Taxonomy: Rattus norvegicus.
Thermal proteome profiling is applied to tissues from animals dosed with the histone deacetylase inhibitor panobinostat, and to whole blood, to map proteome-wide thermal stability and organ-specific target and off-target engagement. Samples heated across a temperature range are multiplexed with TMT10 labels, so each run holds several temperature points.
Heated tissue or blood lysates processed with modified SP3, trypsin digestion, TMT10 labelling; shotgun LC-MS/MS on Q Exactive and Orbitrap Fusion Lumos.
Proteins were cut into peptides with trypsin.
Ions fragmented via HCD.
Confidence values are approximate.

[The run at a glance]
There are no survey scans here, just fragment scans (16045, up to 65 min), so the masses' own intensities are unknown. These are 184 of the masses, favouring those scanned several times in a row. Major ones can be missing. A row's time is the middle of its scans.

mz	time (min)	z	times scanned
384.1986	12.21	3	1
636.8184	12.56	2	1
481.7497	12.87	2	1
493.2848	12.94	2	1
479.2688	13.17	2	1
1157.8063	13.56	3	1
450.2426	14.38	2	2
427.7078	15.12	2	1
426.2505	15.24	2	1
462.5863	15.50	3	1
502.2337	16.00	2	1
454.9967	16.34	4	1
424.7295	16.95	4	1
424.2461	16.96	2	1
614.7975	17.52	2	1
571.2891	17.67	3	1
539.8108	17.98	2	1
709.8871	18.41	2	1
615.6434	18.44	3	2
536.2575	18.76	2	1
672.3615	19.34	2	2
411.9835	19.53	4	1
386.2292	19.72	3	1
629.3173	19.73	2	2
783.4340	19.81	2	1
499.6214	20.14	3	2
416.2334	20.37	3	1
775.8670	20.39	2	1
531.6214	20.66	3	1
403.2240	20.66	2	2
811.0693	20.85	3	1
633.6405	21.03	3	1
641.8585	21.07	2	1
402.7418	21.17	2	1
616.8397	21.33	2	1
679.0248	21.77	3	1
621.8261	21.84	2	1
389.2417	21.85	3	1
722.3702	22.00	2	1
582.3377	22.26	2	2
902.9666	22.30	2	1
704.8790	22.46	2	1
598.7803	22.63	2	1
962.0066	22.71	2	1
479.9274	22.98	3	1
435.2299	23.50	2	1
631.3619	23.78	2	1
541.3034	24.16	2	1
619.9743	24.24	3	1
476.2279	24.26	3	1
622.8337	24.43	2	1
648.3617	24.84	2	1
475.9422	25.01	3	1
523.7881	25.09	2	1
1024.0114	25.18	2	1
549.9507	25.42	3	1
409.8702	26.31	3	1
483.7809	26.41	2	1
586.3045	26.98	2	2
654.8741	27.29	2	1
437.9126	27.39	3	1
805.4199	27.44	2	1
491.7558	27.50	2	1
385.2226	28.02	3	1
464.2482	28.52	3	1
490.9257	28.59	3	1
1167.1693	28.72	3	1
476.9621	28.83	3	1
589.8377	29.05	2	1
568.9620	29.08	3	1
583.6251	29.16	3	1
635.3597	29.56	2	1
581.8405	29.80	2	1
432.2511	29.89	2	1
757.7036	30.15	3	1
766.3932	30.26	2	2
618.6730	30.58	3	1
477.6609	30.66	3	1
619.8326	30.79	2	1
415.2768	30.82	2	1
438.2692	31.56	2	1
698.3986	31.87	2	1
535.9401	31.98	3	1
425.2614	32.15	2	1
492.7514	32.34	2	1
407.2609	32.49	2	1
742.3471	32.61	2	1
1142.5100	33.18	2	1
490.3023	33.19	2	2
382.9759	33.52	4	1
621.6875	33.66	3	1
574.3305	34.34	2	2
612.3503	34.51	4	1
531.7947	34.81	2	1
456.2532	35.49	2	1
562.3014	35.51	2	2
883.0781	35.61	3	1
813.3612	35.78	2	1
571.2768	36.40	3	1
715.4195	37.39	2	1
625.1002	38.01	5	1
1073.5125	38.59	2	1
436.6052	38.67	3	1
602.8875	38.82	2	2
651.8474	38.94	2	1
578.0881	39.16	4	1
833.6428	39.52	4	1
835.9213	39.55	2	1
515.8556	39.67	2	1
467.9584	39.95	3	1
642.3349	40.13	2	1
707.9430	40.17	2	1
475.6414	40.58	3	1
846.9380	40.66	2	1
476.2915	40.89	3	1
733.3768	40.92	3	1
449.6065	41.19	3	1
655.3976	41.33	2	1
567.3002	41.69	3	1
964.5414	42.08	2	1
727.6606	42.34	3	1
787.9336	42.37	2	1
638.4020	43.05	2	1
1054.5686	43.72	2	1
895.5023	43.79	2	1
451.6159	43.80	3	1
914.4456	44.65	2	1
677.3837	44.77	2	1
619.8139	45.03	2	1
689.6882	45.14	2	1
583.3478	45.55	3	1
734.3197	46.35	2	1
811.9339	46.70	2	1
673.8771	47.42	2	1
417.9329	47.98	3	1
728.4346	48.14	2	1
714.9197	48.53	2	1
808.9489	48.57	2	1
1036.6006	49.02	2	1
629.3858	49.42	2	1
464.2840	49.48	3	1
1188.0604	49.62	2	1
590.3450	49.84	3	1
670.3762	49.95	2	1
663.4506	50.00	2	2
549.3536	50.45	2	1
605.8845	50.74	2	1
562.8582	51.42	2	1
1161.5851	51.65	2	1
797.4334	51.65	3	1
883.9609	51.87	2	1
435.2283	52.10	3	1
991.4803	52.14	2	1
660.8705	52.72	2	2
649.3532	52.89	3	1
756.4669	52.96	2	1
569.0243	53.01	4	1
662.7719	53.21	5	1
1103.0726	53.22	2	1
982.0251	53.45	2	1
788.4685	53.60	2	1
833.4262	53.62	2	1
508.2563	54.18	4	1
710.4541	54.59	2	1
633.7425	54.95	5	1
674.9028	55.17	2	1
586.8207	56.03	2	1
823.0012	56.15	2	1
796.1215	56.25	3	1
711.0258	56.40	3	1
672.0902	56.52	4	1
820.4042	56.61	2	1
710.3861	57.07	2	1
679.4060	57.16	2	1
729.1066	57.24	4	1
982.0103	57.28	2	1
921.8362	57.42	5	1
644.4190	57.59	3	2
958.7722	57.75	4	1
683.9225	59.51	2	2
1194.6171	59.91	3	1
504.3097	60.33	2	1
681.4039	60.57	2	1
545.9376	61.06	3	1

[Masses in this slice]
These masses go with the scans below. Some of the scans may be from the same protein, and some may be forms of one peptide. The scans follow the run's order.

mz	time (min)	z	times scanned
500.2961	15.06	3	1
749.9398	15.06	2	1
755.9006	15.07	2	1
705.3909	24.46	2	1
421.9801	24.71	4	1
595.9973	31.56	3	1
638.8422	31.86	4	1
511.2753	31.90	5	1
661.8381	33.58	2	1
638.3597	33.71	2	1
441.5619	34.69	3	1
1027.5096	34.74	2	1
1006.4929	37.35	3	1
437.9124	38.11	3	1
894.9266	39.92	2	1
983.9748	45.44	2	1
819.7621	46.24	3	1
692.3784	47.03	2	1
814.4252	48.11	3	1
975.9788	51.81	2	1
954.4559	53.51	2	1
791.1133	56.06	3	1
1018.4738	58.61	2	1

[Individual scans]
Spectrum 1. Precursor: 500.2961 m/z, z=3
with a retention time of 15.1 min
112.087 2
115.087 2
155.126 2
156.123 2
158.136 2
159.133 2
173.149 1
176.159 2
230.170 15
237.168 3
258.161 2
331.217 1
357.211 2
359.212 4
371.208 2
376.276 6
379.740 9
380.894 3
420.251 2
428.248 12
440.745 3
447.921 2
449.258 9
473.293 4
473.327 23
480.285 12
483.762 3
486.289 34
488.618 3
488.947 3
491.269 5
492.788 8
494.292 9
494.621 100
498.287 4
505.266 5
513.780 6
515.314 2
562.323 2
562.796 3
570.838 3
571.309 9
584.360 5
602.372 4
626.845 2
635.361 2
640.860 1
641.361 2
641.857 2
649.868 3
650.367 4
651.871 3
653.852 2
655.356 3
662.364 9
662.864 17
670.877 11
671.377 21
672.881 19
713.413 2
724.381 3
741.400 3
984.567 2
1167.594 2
ID: (tmt)-ERPEREPK(tmt) (high, 99%)
Protein: SH3 domain-containing kinase-binding protein 1 (Sh3kbp1, Q925Q9)
Fragment matches: 112.09: imm. R-NH3; 230.17: intact tag; 237.17: y2++; 258.16: b2++; 331.22: a1; 359.21: b1; 371.21: b4++; 376.28: y1; 379.74: y4++; 380.89: y7+++; 440.75: b5-NH3++; 449.26: b5++; 473.33: y2; 492.79: y6++; 494.29: p-H2O+++; 494.62: p-NH3+++; 498.29: b2-NH3; 505.27: b6-NH3++; 513.78: b6++; 515.31: b2; 562.32: y7-NH3++; 570.84: y7++; 584.36: y3-H2O; 602.37: y3; 724.38: b4-NH3; 984.57: y6

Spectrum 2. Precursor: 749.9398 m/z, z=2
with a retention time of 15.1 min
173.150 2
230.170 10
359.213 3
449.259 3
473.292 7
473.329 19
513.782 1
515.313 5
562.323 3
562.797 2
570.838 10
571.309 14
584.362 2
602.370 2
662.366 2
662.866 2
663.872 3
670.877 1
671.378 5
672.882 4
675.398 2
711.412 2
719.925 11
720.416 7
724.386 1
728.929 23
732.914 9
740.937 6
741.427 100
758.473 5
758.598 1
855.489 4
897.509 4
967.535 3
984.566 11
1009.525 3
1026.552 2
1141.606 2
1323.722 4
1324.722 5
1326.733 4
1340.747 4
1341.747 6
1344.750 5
Same neutral mass as scan 1, in a different charge state and at about the same time. The peaks in common include scan 1's b1, b2, b5++, b6++, y2, y3, y6 and y7++.
ID: (tmt)-ERPEREPK(tmt) (high, 98%)
Protein: SH3 domain-containing kinase-binding protein 1 (Sh3kbp1, Q925Q9)
Fragment matches: 230.17: intact tag; 359.21: b1; 449.26: b5++; 473.33: y2; 513.78: b6++; 515.31: b2; 562.32: y7-NH3++; 570.84: y7++; 584.36: y3-H2O; 602.37: y3; 724.39: b4-NH3; 740.94: p-H2O++; 741.43: p-NH3++; 758.47: y4; 897.51: b5; 967.54: y6-NH3; 984.57: y6; 1009.53: b6-NH3; 1026.55: b6

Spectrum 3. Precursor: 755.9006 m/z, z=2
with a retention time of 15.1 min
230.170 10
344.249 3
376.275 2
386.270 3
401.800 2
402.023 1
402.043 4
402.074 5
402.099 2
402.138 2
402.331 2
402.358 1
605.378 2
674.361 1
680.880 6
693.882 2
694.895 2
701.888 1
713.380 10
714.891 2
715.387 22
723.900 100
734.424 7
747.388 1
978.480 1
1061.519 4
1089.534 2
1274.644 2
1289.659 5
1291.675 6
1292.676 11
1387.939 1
ID: (tmt)-RM(ox)EDETQK(tmt) (fairly high, 90%)
Protein: Phosphatidylinositol transfer protein beta isoform (Pitpnb, P53812)
Fragment matches: 230.17: intact tag; 376.28: y1; 386.27: b1; 605.38: y3; 713.38: b4-CH4SO; 723.90: p-CH4SO++; 734.42: y4; 747.39: p-NH3++; 978.48: y6

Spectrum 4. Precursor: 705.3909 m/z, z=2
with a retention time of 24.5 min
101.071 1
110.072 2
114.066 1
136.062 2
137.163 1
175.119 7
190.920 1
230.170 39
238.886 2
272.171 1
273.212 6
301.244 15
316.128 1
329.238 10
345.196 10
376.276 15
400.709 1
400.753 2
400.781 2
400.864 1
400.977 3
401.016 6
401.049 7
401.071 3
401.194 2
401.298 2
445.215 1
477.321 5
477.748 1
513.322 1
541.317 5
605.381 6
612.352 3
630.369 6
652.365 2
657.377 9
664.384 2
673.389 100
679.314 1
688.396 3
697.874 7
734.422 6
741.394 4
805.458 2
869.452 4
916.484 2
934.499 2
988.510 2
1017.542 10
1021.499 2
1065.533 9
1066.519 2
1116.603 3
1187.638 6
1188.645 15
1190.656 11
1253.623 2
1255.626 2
ID: (tmt)-VM(ox)EAEQTK(tmt) (high, 99%)
Protein: SH3 domain-binding protein 5 (Sh3bp5, Q91Y80)
Fragment matches: 101.07: imm. Q; 230.17: intact tag; 301.24: a1; 329.24: b1; 376.28: y1; 477.32: y2; 541.32: b3-CH4SO; 605.38: y3; 612.35: b4-CH4SO; 673.39: p-CH4SO++; 734.42: y4; 741.39: b5-CH4SO; 805.46: y5; 869.45: b6-CH4SO; 916.48: y6-H2O; 934.50: y6; 1017.54: y7-CH4SO

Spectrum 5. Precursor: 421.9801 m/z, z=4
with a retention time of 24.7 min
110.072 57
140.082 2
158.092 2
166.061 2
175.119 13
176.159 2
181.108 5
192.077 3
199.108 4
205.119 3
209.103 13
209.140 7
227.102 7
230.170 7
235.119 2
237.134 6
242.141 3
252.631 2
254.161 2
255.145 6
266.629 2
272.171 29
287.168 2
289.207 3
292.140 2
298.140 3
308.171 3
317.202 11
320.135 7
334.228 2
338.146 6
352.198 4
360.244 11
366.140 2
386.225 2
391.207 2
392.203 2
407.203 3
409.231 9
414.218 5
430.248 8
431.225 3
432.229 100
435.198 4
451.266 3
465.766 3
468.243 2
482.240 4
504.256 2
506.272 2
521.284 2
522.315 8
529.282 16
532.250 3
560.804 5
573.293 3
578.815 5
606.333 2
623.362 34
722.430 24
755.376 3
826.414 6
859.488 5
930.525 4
ID: (tmt)-SDPPEAHVTLHPR (high, 99%)
Protein: RT1 class I histocompatibility antigen, AA alpha chain (P16391) (or a close relative)
Fragment matches: 110.07: imm. H; 158.09: y1-NH3; 175.12: y1; 181.11: int(AH-CO); 199.11: int(PE-CO); 205.12: y3++; 209.10: int(AH); 209.14: int(HV-CO); 227.10: int(PE); 230.17: intact tag; 235.12: int(HP); 237.13: int(HV); 254.16: y2-H2O; 255.15: y2-NH3; 272.17: y2; 287.17: y7+++; 289.21: a1; 298.14: int(PEA); 308.17: int(AHV); 317.20: b1; 320.14: int(EAH-H2O); 338.15: int(EAH); 352.20: int(TLH); 392.20: y3-NH3; 409.23: y3; 414.22: b2-H2O; 430.25: y7++; 432.23: b2; 435.20: int(PEAH); 451.27: int(HVTL); 465.77: y8++; 482.24: b7++; 521.28: y9-H2O++; 522.32: y4; 529.28: b3; 532.25: int(PPEAH); 573.29: b9-H2O++; 578.82: y10++; 606.33: y5-NH3; 623.36: y5; 722.43: y6; 755.38: b5; 826.41: b6; 859.49: y7; 930.53: y8

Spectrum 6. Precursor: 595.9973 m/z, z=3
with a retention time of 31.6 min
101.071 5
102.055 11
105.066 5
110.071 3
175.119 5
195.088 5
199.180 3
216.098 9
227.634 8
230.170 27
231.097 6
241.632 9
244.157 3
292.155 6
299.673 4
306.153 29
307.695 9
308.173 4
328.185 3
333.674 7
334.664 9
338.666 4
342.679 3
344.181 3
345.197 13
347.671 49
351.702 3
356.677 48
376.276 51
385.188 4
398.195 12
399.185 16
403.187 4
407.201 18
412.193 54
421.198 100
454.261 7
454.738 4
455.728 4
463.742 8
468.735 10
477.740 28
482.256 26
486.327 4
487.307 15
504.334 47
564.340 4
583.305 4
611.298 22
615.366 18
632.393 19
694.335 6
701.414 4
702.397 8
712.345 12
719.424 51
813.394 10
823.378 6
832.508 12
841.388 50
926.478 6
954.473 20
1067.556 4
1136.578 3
ID: (tmt)-DHETELLSQQK(tmt) (high, 99%)
Protein: Complement C2 (Q7TP05)
Fragment matches: 101.07: imm. Q; 102.06: imm. E; 110.07: imm. H; 216.10: int(SQ); 230.17: intact tag; 231.10: int(ET); 241.63: b2++; 244.16: y2-NH3++; 306.15: b3++; 344.18: int(TEL); 345.20: b1; 347.67: b4-H2O++; 351.70: y4-NH3++; 356.68: b4++; 376.28: y1; 412.19: b5-H2O++; 421.20: b5++; 454.26: a2; 468.74: b6-H2O++; 477.74: b6++; 482.26: b2; 486.33: y2-H2O; 487.31: y2-NH3; 504.33: y2; 583.31: a3; 611.30: b3; 615.37: y3-NH3; 632.39: y3; 694.34: b4-H2O; 701.41: y4-H2O; 702.40: y4-NH3; 712.35: b4; 719.42: y4; 813.39: a5; 823.38: b5-H2O; 832.51: y5; 841.39: b5; 926.48: a6; 954.47: b6; 1067.56: b7; 1136.58: b8-H2O

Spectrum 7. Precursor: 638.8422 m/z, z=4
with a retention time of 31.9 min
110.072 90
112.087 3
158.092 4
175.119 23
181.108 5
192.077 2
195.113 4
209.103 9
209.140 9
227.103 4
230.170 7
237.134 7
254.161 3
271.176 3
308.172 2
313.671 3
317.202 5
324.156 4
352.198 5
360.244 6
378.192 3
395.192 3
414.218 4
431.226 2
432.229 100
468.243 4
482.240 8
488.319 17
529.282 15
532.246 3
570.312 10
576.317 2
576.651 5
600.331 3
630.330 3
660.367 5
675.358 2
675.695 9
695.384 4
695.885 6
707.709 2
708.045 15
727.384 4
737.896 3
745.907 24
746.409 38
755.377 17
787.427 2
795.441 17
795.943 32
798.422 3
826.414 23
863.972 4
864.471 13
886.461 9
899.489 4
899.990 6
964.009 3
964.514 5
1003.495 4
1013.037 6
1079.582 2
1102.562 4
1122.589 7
Compared with scan 5, this peptide measures about 867.45 Da heavier. The peaks in common include that scan's b1, b2, b3, b5, b6, b7++ and y1. Shifted by that mass, divided by the ion's charge: scan 5's y7++ to 863.97 (y15++ here), y7+++ to 576.32 (y15+++ here), y8++ to 899.49 (y16++ here).
ID: (tmt)-SDPPEAHVTLHPRPEGDVTLR (high, 99%)
Protein: RT1 class I histocompatibility antigen, AA alpha chain (P16391) (or a close relative)
Fragment matches: 110.07: imm. H; 112.09: imm. R-NH3; 158.09: y1-NH3; 175.12: y1; 181.11: int(AH-CO); 195.11: int(PP); 209.10: int(AH); 209.14: int(HV-CO); 227.10: int(PE); 230.17: intact tag; 237.13: int(HV); 254.16: int(PR); 271.18: y2-NH3; 308.17: int(AHV); 317.20: b1; 324.16: int(PPE); 352.20: int(TLH); 395.19: int(PPEA); 414.22: b2-H2O; 432.23: b2; 482.24: b7++; 488.32: y4; 529.28: b3; 570.31: y10++; 576.32: y15+++; 630.33: y11-NH3++; 660.37: y6; 675.36: y18+++; 695.38: y12++; 695.89: y12++ 13C; 707.71: y19+++; 727.38: a5; 745.91: y13++; 746.41: y13++ 13C; 755.38: b5; 795.44: y14++; 795.94: y14++ 13C; 798.42: a6; 826.41: b6; 863.97: y15++; 886.46: y8; 899.49: y16++; 899.99: y16++ 13C; 964.01: y17++; 964.51: y17++ 13C; 1122.59: y10-NH3

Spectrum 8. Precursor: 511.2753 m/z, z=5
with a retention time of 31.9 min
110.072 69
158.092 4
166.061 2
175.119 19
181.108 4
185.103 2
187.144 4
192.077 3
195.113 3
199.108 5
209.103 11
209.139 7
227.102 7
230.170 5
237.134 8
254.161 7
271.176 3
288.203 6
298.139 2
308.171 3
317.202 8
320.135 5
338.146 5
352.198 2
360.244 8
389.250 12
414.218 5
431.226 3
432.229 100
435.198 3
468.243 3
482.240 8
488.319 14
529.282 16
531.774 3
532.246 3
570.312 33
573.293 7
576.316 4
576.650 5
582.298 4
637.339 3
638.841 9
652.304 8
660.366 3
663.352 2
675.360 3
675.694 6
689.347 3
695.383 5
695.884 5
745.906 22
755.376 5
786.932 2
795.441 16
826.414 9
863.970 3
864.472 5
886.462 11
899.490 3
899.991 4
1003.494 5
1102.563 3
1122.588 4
The same neutral mass as scan 7, in a different charge state and at about the same time. Shared peaks include that scan's y10++, y12++, y13++, y14++, y15++, y15+++, y16++ and y18+++.
ID: (tmt)-SDPPEAHVTLHPRPEGDVTLR (high, 99%)
Protein: RT1 class I histocompatibility antigen, AA alpha chain (P16391) (or a close relative)
Fragment matches: 110.07: imm. H; 158.09: y1-NH3; 175.12: y1; 181.11: int(AH-CO); 195.11: int(PP); 199.11: int(PE-CO); 209.10: int(AH); 209.14: int(HV-CO); 227.10: int(PE); 230.17: intact tag; 237.13: int(HV); 254.16: int(PR); 271.18: y2-NH3; 288.20: y2; 298.14: int(PEA); 308.17: int(AHV); 317.20: b1; 320.14: int(EAH-H2O); 338.15: int(EAH); 352.20: int(TLH); 389.25: y3; 414.22: b2-H2O; 432.23: b2; 435.20: int(PEAH); 482.24: b7++; 488.32: y4; 529.28: b3; 531.77: b8++; 570.31: y10++; 573.29: b9-H2O++; 576.32: y15+++; 576.65: y15+++ 13C; 582.30: b9++; 638.84: b10++; 652.30: int(PRPEGD); 660.37: y6; 675.36: y18+++; 675.69: y18+++ 13C; 695.38: y12++; 695.88: y12++ 13C; 745.91: y13++; 755.38: b5; 786.93: y14-NH3++; 795.44: y14++; 826.41: b6; 863.97: y15++; 864.47: y15++ 13C; 886.46: y8; 899.49: y16++; 899.99: y16++ 13C; 1122.59: y10-NH3

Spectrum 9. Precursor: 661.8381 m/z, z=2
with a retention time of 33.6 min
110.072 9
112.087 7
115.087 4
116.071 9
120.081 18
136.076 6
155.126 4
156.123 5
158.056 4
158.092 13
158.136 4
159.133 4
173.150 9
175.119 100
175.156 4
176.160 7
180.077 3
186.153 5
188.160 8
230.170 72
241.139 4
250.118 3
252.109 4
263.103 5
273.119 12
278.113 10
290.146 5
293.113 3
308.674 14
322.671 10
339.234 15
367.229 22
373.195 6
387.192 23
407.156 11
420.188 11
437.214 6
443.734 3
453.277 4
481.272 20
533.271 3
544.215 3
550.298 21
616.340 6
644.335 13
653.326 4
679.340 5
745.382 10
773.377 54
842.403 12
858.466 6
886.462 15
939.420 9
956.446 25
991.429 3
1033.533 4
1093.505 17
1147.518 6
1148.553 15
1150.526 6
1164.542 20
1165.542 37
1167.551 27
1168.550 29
ID: (tmt)-HNYEIFDR (high, 99%)
Protein: Class II MHC RT1.D(U) beta chain (RT1.D(u), Q9TQA5)
Fragment matches: 110.07: imm. H; 112.09: imm. R-NH3; 120.08: imm. F; 136.08: imm. Y; 158.09: y1-NH3; 175.12: y1; 230.17: intact tag; 250.12: int(NY-CO); 263.10: int(FD); 273.12: y2-NH3; 278.11: int(NY); 290.15: y2; 293.11: int(YE); 339.23: a1; 367.23: b1; 387.19: b4++; 407.16: int(NYE); 420.19: y3-NH3; 437.21: y3; 443.73: b5++; 453.28: a2; 481.27: b2; 533.27: y4-NH3; 550.30: y4; 616.34: a3; 644.34: b3; 653.33: p-NH3++; 679.34: y5; 745.38: a4; 773.38: b4; 842.40: y6; 858.47: a5; 886.46: b5; 939.42: y7-NH3; 956.45: y7; 1033.53: b6; 1148.55: b7

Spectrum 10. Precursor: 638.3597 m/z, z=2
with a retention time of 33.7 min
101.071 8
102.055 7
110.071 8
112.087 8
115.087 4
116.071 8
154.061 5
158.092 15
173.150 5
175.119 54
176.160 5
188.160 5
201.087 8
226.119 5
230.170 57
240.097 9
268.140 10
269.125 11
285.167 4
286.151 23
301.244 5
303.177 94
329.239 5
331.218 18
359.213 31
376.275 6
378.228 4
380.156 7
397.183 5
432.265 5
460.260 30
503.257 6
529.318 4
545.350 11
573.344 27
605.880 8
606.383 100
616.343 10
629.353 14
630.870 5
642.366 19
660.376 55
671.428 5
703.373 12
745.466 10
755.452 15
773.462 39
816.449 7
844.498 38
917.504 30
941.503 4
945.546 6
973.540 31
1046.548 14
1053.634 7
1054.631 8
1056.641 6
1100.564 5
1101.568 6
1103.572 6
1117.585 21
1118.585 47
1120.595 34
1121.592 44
ID: (tmt)-ETISLAEQR (high, 99%)
Protein: SH3 domain-binding protein 5 (Sh3bp5, Q91Y80)
Fragment matches: 101.07: imm. Q; 102.06: imm. E; 112.09: imm. R-NH3; 158.09: y1-NH3; 175.12: y1; 201.09: int(AE); 230.17: intact tag; 285.17: y2-H2O; 286.15: y2-NH3; 303.18: y2; 331.22: a1; 359.21: b1; 432.27: a2; 460.26: b2; 503.26: y4; 545.35: a3; 573.34: b3; 616.34: y5; 629.35: p-H2O++; 642.37: b4-H2O; 660.38: b4; 703.37: y6; 745.47: a5; 755.45: b5-H2O; 773.46: b5; 816.45: y7; 844.50: b6; 917.50: y8; 945.55: a7; 973.54: b7

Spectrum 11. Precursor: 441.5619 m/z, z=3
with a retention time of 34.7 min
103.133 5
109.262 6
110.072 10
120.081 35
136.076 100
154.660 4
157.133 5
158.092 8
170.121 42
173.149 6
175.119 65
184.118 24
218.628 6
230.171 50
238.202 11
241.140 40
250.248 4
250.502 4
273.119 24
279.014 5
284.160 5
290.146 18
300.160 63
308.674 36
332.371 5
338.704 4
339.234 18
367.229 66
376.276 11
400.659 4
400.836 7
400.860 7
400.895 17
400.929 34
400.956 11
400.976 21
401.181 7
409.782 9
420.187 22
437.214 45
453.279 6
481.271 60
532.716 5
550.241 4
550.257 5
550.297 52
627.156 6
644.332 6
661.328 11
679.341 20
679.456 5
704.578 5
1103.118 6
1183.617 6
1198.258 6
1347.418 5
The same neutral mass as scan 9, at another charge. The peaks in common include scan 9's b1, b2, b3, y1, y2, y3, y4 and y5.
ID: (tmt)-HNYEIFDR (high, 99%)
Protein: Class II MHC RT1.D(U) beta chain (RT1.D(u), Q9TQA5)
Fragment matches: 110.07: imm. H; 120.08: imm. F; 136.08: imm. Y; 158.09: y1-NH3; 175.12: y1; 184.12: b1++; 230.17: intact tag; 241.14: b2++; 273.12: y2-NH3; 290.15: y2; 339.23: a1; 367.23: b1; 420.19: y3-NH3; 437.21: y3; 453.28: a2; 481.27: b2; 550.30: y4; 644.33: b3; 661.33: y5-H2O; 679.34: y5

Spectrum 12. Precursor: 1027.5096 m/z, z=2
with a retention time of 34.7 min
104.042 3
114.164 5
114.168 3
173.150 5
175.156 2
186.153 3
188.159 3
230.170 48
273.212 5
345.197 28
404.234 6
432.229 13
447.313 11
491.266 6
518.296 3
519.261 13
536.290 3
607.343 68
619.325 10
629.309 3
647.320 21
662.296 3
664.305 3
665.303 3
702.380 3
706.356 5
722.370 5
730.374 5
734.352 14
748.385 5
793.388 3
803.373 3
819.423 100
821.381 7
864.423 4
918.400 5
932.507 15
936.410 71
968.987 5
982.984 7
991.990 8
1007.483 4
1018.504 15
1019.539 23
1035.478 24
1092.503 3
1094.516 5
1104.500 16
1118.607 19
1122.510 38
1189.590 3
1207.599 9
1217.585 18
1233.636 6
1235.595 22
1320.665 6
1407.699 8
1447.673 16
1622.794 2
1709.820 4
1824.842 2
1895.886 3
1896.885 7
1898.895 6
ID: (tmt)-DSSQSSDVSLPDC(cam)K(tmt)A (high, 99%)
Protein: RT1 class I histocompatibility antigen, AA alpha chain (P16391)
Fragment matches: 230.17: intact tag; 345.20: b1; 404.23: a2; 432.23: b2; 447.31: y2; 491.27: a3; 518.30: int(C(cam)K(tmt)); 519.26: b3; 607.34: y3; 619.33: a4; 629.31: b4-H2O; 647.32: b4; 706.36: a5; 722.37: y4; 730.37: int(PDC(cam)K(tmt)); 734.35: b5; 793.39: a6; 803.37: b6-H2O; 819.42: y5; 821.38: b6; 918.40: b7-H2O; 932.51: y6; 936.41: b7; 982.98: b14++; 1007.48: a8; 1018.50: p-H2O++; 1019.54: y7; 1035.48: b8; 1094.52: a9; 1104.50: b9-H2O; 1118.61: y8; 1122.51: b9; 1207.60: a10; 1217.59: b10-H2O; 1233.64: y9; 1235.60: b10; 1320.67: y10; 1407.70: y11; 1447.67: b12; 1622.79: y13; 1709.82: y14

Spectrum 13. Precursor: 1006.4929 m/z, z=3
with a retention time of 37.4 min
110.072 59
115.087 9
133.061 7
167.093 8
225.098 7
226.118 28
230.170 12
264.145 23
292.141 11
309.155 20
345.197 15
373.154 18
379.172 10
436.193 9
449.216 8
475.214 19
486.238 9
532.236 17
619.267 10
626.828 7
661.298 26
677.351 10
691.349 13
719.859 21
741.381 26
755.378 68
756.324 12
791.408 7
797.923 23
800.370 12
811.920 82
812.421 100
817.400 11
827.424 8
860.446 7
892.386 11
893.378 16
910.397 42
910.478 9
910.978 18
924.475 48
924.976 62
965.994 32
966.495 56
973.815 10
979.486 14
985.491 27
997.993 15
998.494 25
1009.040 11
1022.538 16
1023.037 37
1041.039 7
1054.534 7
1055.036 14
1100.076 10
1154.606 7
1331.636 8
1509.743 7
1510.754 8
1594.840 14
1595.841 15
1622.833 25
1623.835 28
ID: (tmt)-DNSDRPPLQEGALPQM(ox)LPGHSGPSGTN (high, 99%)
Protein: Histidine-rich glycoprotein (Hrg, Q99PS8)
Fragment matches: 110.07: imm. H; 133.06: y1; 225.10: int(HS); 226.12: int(PQ); 230.17: intact tag; 292.14: int(PGH); 345.20: b1; 373.15: int(PQM(ox)); 379.17: int(PGHS); 436.19: int(PGHSG); 449.22: b6-NH3++; 475.21: y5; 486.24: int(LPQM(ox)); 532.24: y6; 619.27: y7; 626.83: b9++; 661.30: b4; 691.35: b10++; 719.86: b11++; 755.38: b12++; 756.32: y8; 800.37: b5-NH3; 811.92: b13++; 812.42: b13++ 13C; 817.40: b5; 860.45: b14++; 892.39: y10-H2O; 893.38: y10-NH3; 910.40: y10; 924.48: b15++; 924.98: b15++ 13C; 997.99: b16++; 998.49: b16++ 13C; 1054.53: b17++; 1055.04: b17++ 13C; 1331.64: y14-CH4SO; 1509.74: b12; 1510.75: b12 13C; 1594.84: a13; 1595.84: a13 13C; 1622.83: b13; 1623.84: b13 13C

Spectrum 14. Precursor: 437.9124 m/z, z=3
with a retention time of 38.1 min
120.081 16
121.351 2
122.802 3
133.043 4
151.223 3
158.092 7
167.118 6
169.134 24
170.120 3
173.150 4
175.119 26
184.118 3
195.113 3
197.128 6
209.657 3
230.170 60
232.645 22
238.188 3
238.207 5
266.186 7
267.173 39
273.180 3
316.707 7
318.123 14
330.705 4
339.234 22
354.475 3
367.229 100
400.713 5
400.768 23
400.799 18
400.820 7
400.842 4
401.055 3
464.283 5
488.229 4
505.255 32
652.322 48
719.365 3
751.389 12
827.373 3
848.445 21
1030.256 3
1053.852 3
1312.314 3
ID: (tmt)-HPPVFGLC(cam)R (high, 99%)
Protein: Histidine-rich glycoprotein (Hrg, Q99PS8)
Fragment matches: 120.08: imm. F; 133.04: imm. C(cam); 158.09: y1-NH3; 167.12: int(PP-CO); 169.13: int(PV-CO); 175.12: y1; 184.12: b1++; 195.11: int(PP); 197.13: int(PV); 230.17: intact tag; 232.65: b2++; 318.12: y2-NH3; 330.71: b4++; 339.23: a1; 367.23: b1; 464.28: b2; 488.23: y4-NH3; 505.26: y4; 652.32: y5; 751.39: y6; 848.45: y7

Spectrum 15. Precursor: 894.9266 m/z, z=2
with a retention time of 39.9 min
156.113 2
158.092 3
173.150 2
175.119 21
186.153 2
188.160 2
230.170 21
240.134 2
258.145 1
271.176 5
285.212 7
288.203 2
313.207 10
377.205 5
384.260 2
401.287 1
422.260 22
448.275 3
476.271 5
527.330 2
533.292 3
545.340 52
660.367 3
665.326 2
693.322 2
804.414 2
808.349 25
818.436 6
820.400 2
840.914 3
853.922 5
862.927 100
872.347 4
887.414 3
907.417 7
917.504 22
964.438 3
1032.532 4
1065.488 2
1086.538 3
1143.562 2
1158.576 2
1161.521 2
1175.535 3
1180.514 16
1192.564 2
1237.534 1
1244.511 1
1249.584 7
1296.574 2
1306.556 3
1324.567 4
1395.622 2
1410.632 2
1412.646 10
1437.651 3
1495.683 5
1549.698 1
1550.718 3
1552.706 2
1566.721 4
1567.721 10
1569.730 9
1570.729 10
ID: (tmt)-M(ox)YGC(cam)DVGTDGSLLR (fairly high, 95%)
Protein: a variant or close relative of RT1 class I histocompatibility antigen, AA alpha chain (P16391)
Fragment matches: 158.09: y1-NH3; 175.12: y1; 230.17: intact tag; 240.13: int(VGT-H2O); 258.15: int(VGT); 271.18: y2-NH3; 288.20: y2; 377.21: b1; 384.26: y3-NH3; 401.29: y3; 476.27: b2-CH4SO; 527.33: y5-H2O; 533.29: b3-CH4SO; 545.34: y5; 660.37: y6; 693.32: b4-CH4SO; 808.35: b5-CH4SO; 818.44: y8; 862.93: p-CH4SO++; 872.35: b5; 907.42: b6-CH4SO; 917.50: y9; 964.44: b7-CH4SO; 1032.53: y10; 1065.49: b8-CH4SO; 1175.54: y11-NH3; 1180.51: b9-CH4SO; 1192.56: y11; 1237.53: b10-CH4SO; 1244.51: b9; 1249.58: y12; 1324.57: b11-CH4SO; 1395.62: y13-NH3; 1412.65: y13; 1437.65: b12-CH4SO

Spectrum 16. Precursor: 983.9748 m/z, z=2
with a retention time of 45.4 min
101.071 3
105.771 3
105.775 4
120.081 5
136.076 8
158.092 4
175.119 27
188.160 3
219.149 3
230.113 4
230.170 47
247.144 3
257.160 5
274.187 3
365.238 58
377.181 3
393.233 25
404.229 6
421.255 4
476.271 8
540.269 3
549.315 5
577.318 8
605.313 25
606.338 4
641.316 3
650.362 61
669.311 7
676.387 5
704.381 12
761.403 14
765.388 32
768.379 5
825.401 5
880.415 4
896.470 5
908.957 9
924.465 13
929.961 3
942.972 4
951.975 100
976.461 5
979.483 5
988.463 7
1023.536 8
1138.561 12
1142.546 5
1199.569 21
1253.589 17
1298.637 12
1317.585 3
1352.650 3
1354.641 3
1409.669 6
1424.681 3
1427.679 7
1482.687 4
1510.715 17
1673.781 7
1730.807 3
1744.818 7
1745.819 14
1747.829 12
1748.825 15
ID: (tmt)-YM(ox)EVGYVDDTQFVR (high, 99%)
Protein: a variant or close relative of RT1 class I histocompatibility antigen, AA alpha chain (P16391)
Fragment matches: 101.07: imm. Q; 120.08: imm. F; 136.08: imm. Y; 158.09: y1-NH3; 175.12: y1; 219.15: int(FV-CO); 230.11: int(TQ); 230.17: intact tag; 247.14: int(FV); 257.16: y2-NH3; 274.19: y2; 365.24: a1; 377.18: int(TQF); 393.23: b1; 404.23: y3-NH3; 421.26: y3; 476.27: b2-CH4SO; 540.27: b2; 549.32: y4; 605.31: b3-CH4SO; 641.32: a3; 650.36: y5; 669.31: b3; 704.38: b4-CH4SO; 761.40: b5-CH4SO; 765.39: y6; 768.38: b4; 825.40: b5; 880.42: y7; 924.47: b6-CH4SO; 951.98: p-CH4SO++; 979.48: y8; 988.46: b6; 1023.54: b7-CH4SO; 1138.56: b8-CH4SO; 1142.55: y9; 1199.57: y10; 1253.59: b9-CH4SO; 1298.64: y11; 1317.59: b9; 1354.64: b10-CH4SO; 1409.67: y12-H2O; 1427.68: y12; 1482.69: b11-CH4SO; 1510.72: y13-CH4SO

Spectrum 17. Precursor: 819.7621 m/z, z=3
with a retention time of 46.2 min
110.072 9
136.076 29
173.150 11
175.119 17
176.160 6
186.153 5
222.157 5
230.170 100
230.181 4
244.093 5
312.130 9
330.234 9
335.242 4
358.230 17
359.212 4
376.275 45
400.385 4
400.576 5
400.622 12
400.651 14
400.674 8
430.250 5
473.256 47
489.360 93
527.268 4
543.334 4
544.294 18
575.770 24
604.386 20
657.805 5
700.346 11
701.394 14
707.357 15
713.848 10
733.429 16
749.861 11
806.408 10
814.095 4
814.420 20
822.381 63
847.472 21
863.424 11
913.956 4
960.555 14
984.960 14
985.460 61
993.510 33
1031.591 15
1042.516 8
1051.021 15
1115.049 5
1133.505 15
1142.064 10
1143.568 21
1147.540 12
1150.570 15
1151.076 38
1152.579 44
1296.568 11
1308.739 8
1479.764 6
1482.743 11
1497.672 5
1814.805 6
ID: (tmt)-QDAYDGRDYIALNEDLK(tmt) (high, 99%)
Protein: RT1 class I histocompatibility antigen, AA alpha chain (P16391)
Fragment matches: 136.08: imm. Y; 230.17: intact tag; 244.09: int(NE); 330.23: a1; 358.23: b1; 376.28: y1; 473.26: b2; 489.36: y2; 527.27: b3-NH3; 544.29: b3; 575.77: b8++; 604.39: y3; 707.36: b4; 713.85: b10++; 733.43: y4; 822.38: b5; 847.47: y5; 960.56: y6; 984.96: b15++; 1031.59: y7; 1133.51: b8-NH3; 1296.57: b9-NH3

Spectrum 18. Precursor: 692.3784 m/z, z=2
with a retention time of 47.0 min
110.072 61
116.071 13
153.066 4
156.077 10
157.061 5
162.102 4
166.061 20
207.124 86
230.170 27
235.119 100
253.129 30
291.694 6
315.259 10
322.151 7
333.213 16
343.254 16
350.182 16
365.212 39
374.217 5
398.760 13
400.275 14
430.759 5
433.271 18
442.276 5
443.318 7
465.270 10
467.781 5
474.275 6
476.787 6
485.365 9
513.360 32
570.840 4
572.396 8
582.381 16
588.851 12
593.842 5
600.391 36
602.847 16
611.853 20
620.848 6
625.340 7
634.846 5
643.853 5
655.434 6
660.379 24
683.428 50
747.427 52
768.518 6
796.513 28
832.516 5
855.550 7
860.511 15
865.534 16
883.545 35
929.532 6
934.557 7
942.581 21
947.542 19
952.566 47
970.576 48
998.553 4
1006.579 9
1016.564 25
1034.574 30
ID: (tmt)-LGLSM(ox)LSSPHP (high, 99%)
Protein: Transmembrane protein 14C (Tmem14c, F7FLK4)
Fragment matches: 110.07: imm. H; 116.07: y1; 230.17: intact tag; 235.12: y2-H2O; 253.13: y2; 315.26: a1; 322.15: int(SPH); 343.25: b1; 350.18: y3; 400.28: b2; 485.37: a3; 513.36: b3; 572.40: a4; 582.38: b4-H2O; 600.39: b4; 634.85: b10++; 660.38: p-CH4SO++; 683.43: b5-CH4SO; 747.43: b5; 796.51: b6-CH4SO; 832.52: a6; 860.51: b6; 883.55: b7-CH4SO; 929.53: b7-H2O; 947.54: b7; 970.58: b8-CH4SO; 1006.58: a8; 1016.56: b8-H2O; 1034.57: b8

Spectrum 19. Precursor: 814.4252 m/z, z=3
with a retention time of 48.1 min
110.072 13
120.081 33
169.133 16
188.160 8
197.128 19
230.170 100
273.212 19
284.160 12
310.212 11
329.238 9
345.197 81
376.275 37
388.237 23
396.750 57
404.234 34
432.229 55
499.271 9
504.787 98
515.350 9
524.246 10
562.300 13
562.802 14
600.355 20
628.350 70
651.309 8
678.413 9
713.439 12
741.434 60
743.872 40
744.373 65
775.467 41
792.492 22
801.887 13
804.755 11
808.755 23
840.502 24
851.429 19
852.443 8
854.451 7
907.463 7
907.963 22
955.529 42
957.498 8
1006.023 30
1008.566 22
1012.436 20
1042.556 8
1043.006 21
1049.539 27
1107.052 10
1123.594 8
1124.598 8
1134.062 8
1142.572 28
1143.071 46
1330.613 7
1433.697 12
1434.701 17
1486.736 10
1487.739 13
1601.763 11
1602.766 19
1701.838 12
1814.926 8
ID: (tmt)-DSPVLVDSFEDSEPYRK(tmt) (high, 99%)
Protein: Histidine-rich glycoprotein (Hrg, Q99PS8)
Fragment matches: 120.08: imm. F; 169.13: int(PV-CO); 197.13: int(PV); 230.17: intact tag; 284.16: int(SPV); 310.21: int(PVL); 345.20: b1; 376.28: y1; 388.24: y4-NH3++; 396.75: y4++; 404.23: a2; 432.23: b2; 504.79: y6++; 515.35: y2-NH3; 562.30: y7++; 562.80: y7++ 13C; 600.36: a4; 628.35: b4; 678.41: y3-NH3; 713.44: a5; 741.43: b5; 743.87: y10++; 744.37: y10++ 13C; 775.47: y4-NH3; 792.49: y4; 808.76: p-NH3+++; 840.50: b6; 907.46: y13++; 955.53: b7; 1008.57: y6; 1042.56: b8; 1123.59: y7; 1124.60: y7 13C; 1433.70: b11; 1434.70: b11 13C; 1486.74: y10; 1487.74: y10 13C; 1601.76: y11; 1602.77: y11 13C

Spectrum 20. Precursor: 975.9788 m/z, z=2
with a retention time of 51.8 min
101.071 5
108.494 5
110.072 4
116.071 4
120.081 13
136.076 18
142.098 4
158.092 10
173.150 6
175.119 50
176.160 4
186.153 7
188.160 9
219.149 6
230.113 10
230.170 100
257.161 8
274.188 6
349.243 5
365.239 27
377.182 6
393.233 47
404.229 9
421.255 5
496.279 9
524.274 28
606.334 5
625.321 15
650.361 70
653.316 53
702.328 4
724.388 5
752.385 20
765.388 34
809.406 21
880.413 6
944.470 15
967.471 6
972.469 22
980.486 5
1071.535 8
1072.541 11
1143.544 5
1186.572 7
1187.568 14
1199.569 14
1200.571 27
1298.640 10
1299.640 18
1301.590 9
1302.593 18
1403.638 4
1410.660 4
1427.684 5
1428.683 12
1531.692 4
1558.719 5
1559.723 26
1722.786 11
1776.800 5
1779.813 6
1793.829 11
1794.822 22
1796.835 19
Against scan 16, the neutral mass is about 15.99 Da lighter. Recurring here: that scan's y2, y3, y5, y6, y7, y10, y11 and y12. Shifted by that mass: that scan's b2 to 524.27, b3 to 653.32, b4 to 752.39, b5 to 809.41, b6 to 972.47.
ID: (tmt)-YMEVGYVDDTQFVR (high, 99%)
Protein: a variant or close relative of RT1 class I histocompatibility antigen, AA alpha chain (P16391)
Fragment matches: 101.07: imm. Q; 120.08: imm. F; 136.08: imm. Y; 158.09: y1-NH3; 175.12: y1; 230.11: int(TQ); 230.17: intact tag; 257.16: y2-NH3; 274.19: y2; 365.24: a1; 377.18: int(TQF); 393.23: b1; 404.23: y3-NH3; 421.26: y3; 496.28: a2; 524.27: b2; 625.32: a3; 650.36: y5; 653.32: b3; 724.39: a4; 752.39: b4; 765.39: y6; 809.41: b5; 880.41: y7; 944.47: a6; 967.47: p-NH3++; 972.47: b6; 1071.54: b7; 1072.54: b7 13C; 1186.57: b8; 1199.57: y10; 1298.64: y11; 1301.59: b9; 1410.66: y12-NH3; 1427.68: y12; 1558.72: y13

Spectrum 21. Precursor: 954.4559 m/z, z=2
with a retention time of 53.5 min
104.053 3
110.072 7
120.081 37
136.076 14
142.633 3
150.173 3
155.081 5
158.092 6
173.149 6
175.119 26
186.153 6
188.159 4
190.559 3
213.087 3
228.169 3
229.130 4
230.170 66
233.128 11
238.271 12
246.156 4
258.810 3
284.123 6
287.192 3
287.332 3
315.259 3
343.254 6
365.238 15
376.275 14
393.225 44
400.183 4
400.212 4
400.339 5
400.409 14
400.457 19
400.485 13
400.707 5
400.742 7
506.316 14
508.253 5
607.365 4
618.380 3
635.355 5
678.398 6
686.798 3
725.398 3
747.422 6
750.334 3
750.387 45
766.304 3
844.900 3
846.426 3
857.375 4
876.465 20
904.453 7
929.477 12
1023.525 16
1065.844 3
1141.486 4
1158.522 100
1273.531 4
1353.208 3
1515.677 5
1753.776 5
ID: (tmt)-YIEDPGFGYEDFAR (high, 99%)
Protein: Sestrin 3 (Sesn3, A0ABK0LZQ4)
Fragment matches: 120.08: imm. F; 136.08: imm. Y; 155.08: int(PG); 158.09: y1-NH3; 175.12: y1; 213.09: int(DP); 229.13: y2-NH3; 230.17: intact tag; 246.16: y2; 365.24: a1; 393.23: y3; 506.32: b2; 508.25: y4; 607.37: a3; 635.36: b3; 750.39: b4; 857.38: y7; 876.47: a6; 904.45: b6; 1141.49: y10-NH3; 1158.52: y10; 1273.53: y11; 1515.68: b11

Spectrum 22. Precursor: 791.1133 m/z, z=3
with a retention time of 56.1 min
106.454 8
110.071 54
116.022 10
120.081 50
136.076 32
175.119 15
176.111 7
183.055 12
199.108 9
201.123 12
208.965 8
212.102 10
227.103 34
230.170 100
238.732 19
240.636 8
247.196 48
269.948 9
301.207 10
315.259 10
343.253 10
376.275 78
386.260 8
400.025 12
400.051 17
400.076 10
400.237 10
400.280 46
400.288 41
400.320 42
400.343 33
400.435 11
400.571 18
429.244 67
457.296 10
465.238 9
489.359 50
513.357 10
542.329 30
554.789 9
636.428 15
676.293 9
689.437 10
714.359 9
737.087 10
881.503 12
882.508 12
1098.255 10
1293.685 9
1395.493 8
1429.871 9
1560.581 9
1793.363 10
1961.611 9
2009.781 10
ID: unidentified

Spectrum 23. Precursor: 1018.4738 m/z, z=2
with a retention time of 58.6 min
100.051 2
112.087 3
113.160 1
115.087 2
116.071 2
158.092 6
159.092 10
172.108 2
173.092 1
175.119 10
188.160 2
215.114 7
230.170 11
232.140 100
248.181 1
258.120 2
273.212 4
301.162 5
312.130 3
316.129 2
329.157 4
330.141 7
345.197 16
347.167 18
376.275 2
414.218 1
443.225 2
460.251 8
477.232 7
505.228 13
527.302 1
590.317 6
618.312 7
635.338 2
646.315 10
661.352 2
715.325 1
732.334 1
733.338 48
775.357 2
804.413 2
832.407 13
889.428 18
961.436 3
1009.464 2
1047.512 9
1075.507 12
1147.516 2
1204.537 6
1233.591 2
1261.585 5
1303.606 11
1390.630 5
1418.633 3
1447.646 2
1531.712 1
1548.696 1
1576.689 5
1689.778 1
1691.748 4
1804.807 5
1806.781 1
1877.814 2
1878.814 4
ID: (tmt)-DC(cam)IDVGWWEGELN(deam)GR (high, 99%)
Protein: SH3 domain-containing kinase-binding protein 1 (Sh3kbp1, Q925Q9)
Fragment matches: 112.09: imm. R-NH3; 158.09: y1-NH3; 159.09: imm. W; 175.12: y1; 215.11: y2-NH3; 230.17: intact tag; 232.14: y2; 316.13: int(WE); 329.16: y3-H2O; 330.14: y3-NH3; 345.20: b1; 347.17: y3; 443.23: y4-NH3; 460.25: y4; 477.23: a2; 505.23: b2; 590.32: a3; 618.31: b3; 646.32: y6; 715.33: b4-H2O; 733.34: b4; 775.36: y7; 804.41: a5; 832.41: b5; 889.43: b6; 961.44: y8; 1009.46: p-H2O++; 1047.51: a7; 1075.51: b7; 1147.52: y9; 1204.54: y10; 1233.59: a8; 1261.59: b8; 1303.61: y11; 1390.63: b9; 1418.63: y12; 1447.65: b10; 1531.71: y13; 1548.70: a11; 1576.69: b11; 1689.78: b12; 1691.75: y14; 1804.81: b13

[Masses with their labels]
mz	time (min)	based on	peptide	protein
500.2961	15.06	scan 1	(tmt)-ERPEREPK(tmt)	Sh3kbp1
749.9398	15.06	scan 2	(tmt)-ERPEREPK(tmt)	Sh3kbp1
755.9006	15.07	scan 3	(tmt)-RM(ox)EDETQK(tmt)	Pitpnb
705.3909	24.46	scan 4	(tmt)-VM(ox)EAEQTK(tmt)	Sh3bp5
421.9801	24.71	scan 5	(tmt)-SDPPEAHVTLHPR	RT1 class I histocompatibility antigen, AA alpha chain (P16391) (or a close relative)
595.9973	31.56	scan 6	(tmt)-DHETELLSQQK(tmt)	Complement C2 (Q7TP05)
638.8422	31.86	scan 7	(tmt)-SDPPEAHVTLHPRPEGDVTLR	RT1 class I histocompatibility antigen, AA alpha chain (P16391) (or a close relative)
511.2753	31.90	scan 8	(tmt)-SDPPEAHVTLHPRPEGDVTLR	RT1 class I histocompatibility antigen, AA alpha chain (P16391) (or a close relative)
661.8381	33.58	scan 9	(tmt)-HNYEIFDR	RT1.D(u)
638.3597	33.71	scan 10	(tmt)-ETISLAEQR	Sh3bp5
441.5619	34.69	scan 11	(tmt)-HNYEIFDR	RT1.D(u)
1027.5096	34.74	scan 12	(tmt)-DSSQSSDVSLPDC(cam)K(tmt)A	RT1 class I histocompatibility antigen, AA alpha chain (P16391)
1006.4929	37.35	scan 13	(tmt)-DNSDRPPLQEGALPQM(ox)LPGHSGPSGTN	Hrg
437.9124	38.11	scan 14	(tmt)-HPPVFGLC(cam)R	Hrg
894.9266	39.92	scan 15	(tmt)-M(ox)YGC(cam)DVGTDGSLLR	a variant or close relative of RT1 class I histocompatibility antigen, AA alpha chain (P16391)
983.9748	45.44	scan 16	(tmt)-YM(ox)EVGYVDDTQFVR	a variant or close relative of RT1 class I histocompatibility antigen, AA alpha chain (P16391)
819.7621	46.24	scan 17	(tmt)-QDAYDGRDYIALNEDLK(tmt)	RT1 class I histocompatibility antigen, AA alpha chain (P16391)
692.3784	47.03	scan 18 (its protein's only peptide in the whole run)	(tmt)-LGLSM(ox)LSSPHP	Tmem14c (rests on one peptide)
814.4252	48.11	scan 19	(tmt)-DSPVLVDSFEDSEPYRK(tmt)	Hrg
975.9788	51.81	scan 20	(tmt)-YMEVGYVDDTQFVR	a variant or close relative of RT1 class I histocompatibility antigen, AA alpha chain (P16391)
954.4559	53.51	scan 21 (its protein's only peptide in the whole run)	(tmt)-YIEDPGFGYEDFAR	Sesn3 (rests on one peptide)
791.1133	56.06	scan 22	not assigned	-
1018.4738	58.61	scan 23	(tmt)-DC(cam)IDVGWWEGELN(deam)GR	Sh3kbp1

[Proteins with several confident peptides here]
- Scans 1, 2 and 23: 2 peptides of SH3 domain-containing kinase-binding protein 1 (Sh3kbp1, Q925Q9). These scans cover residues 344-358 and 424-431 of its 709 residues.
- Scans 4 and 10: 2 peptides of SH3 domain-binding protein 5 (Sh3bp5, Q91Y80). These scans cover residues 136-144 and 168-175 of its 457 residues.
- Scans 5, 7, 8, 12, 15, 16, 17 and 20: 6 peptides of RT1 class I histocompatibility antigen, AA alpha chain (P16391) or of its close relatives.
- Scans 13, 14 and 19: 3 peptides of Histidine-rich glycoprotein (Hrg, Q99PS8). These scans cover residues 138-154, 209-217 and 296-322 of its 525 residues.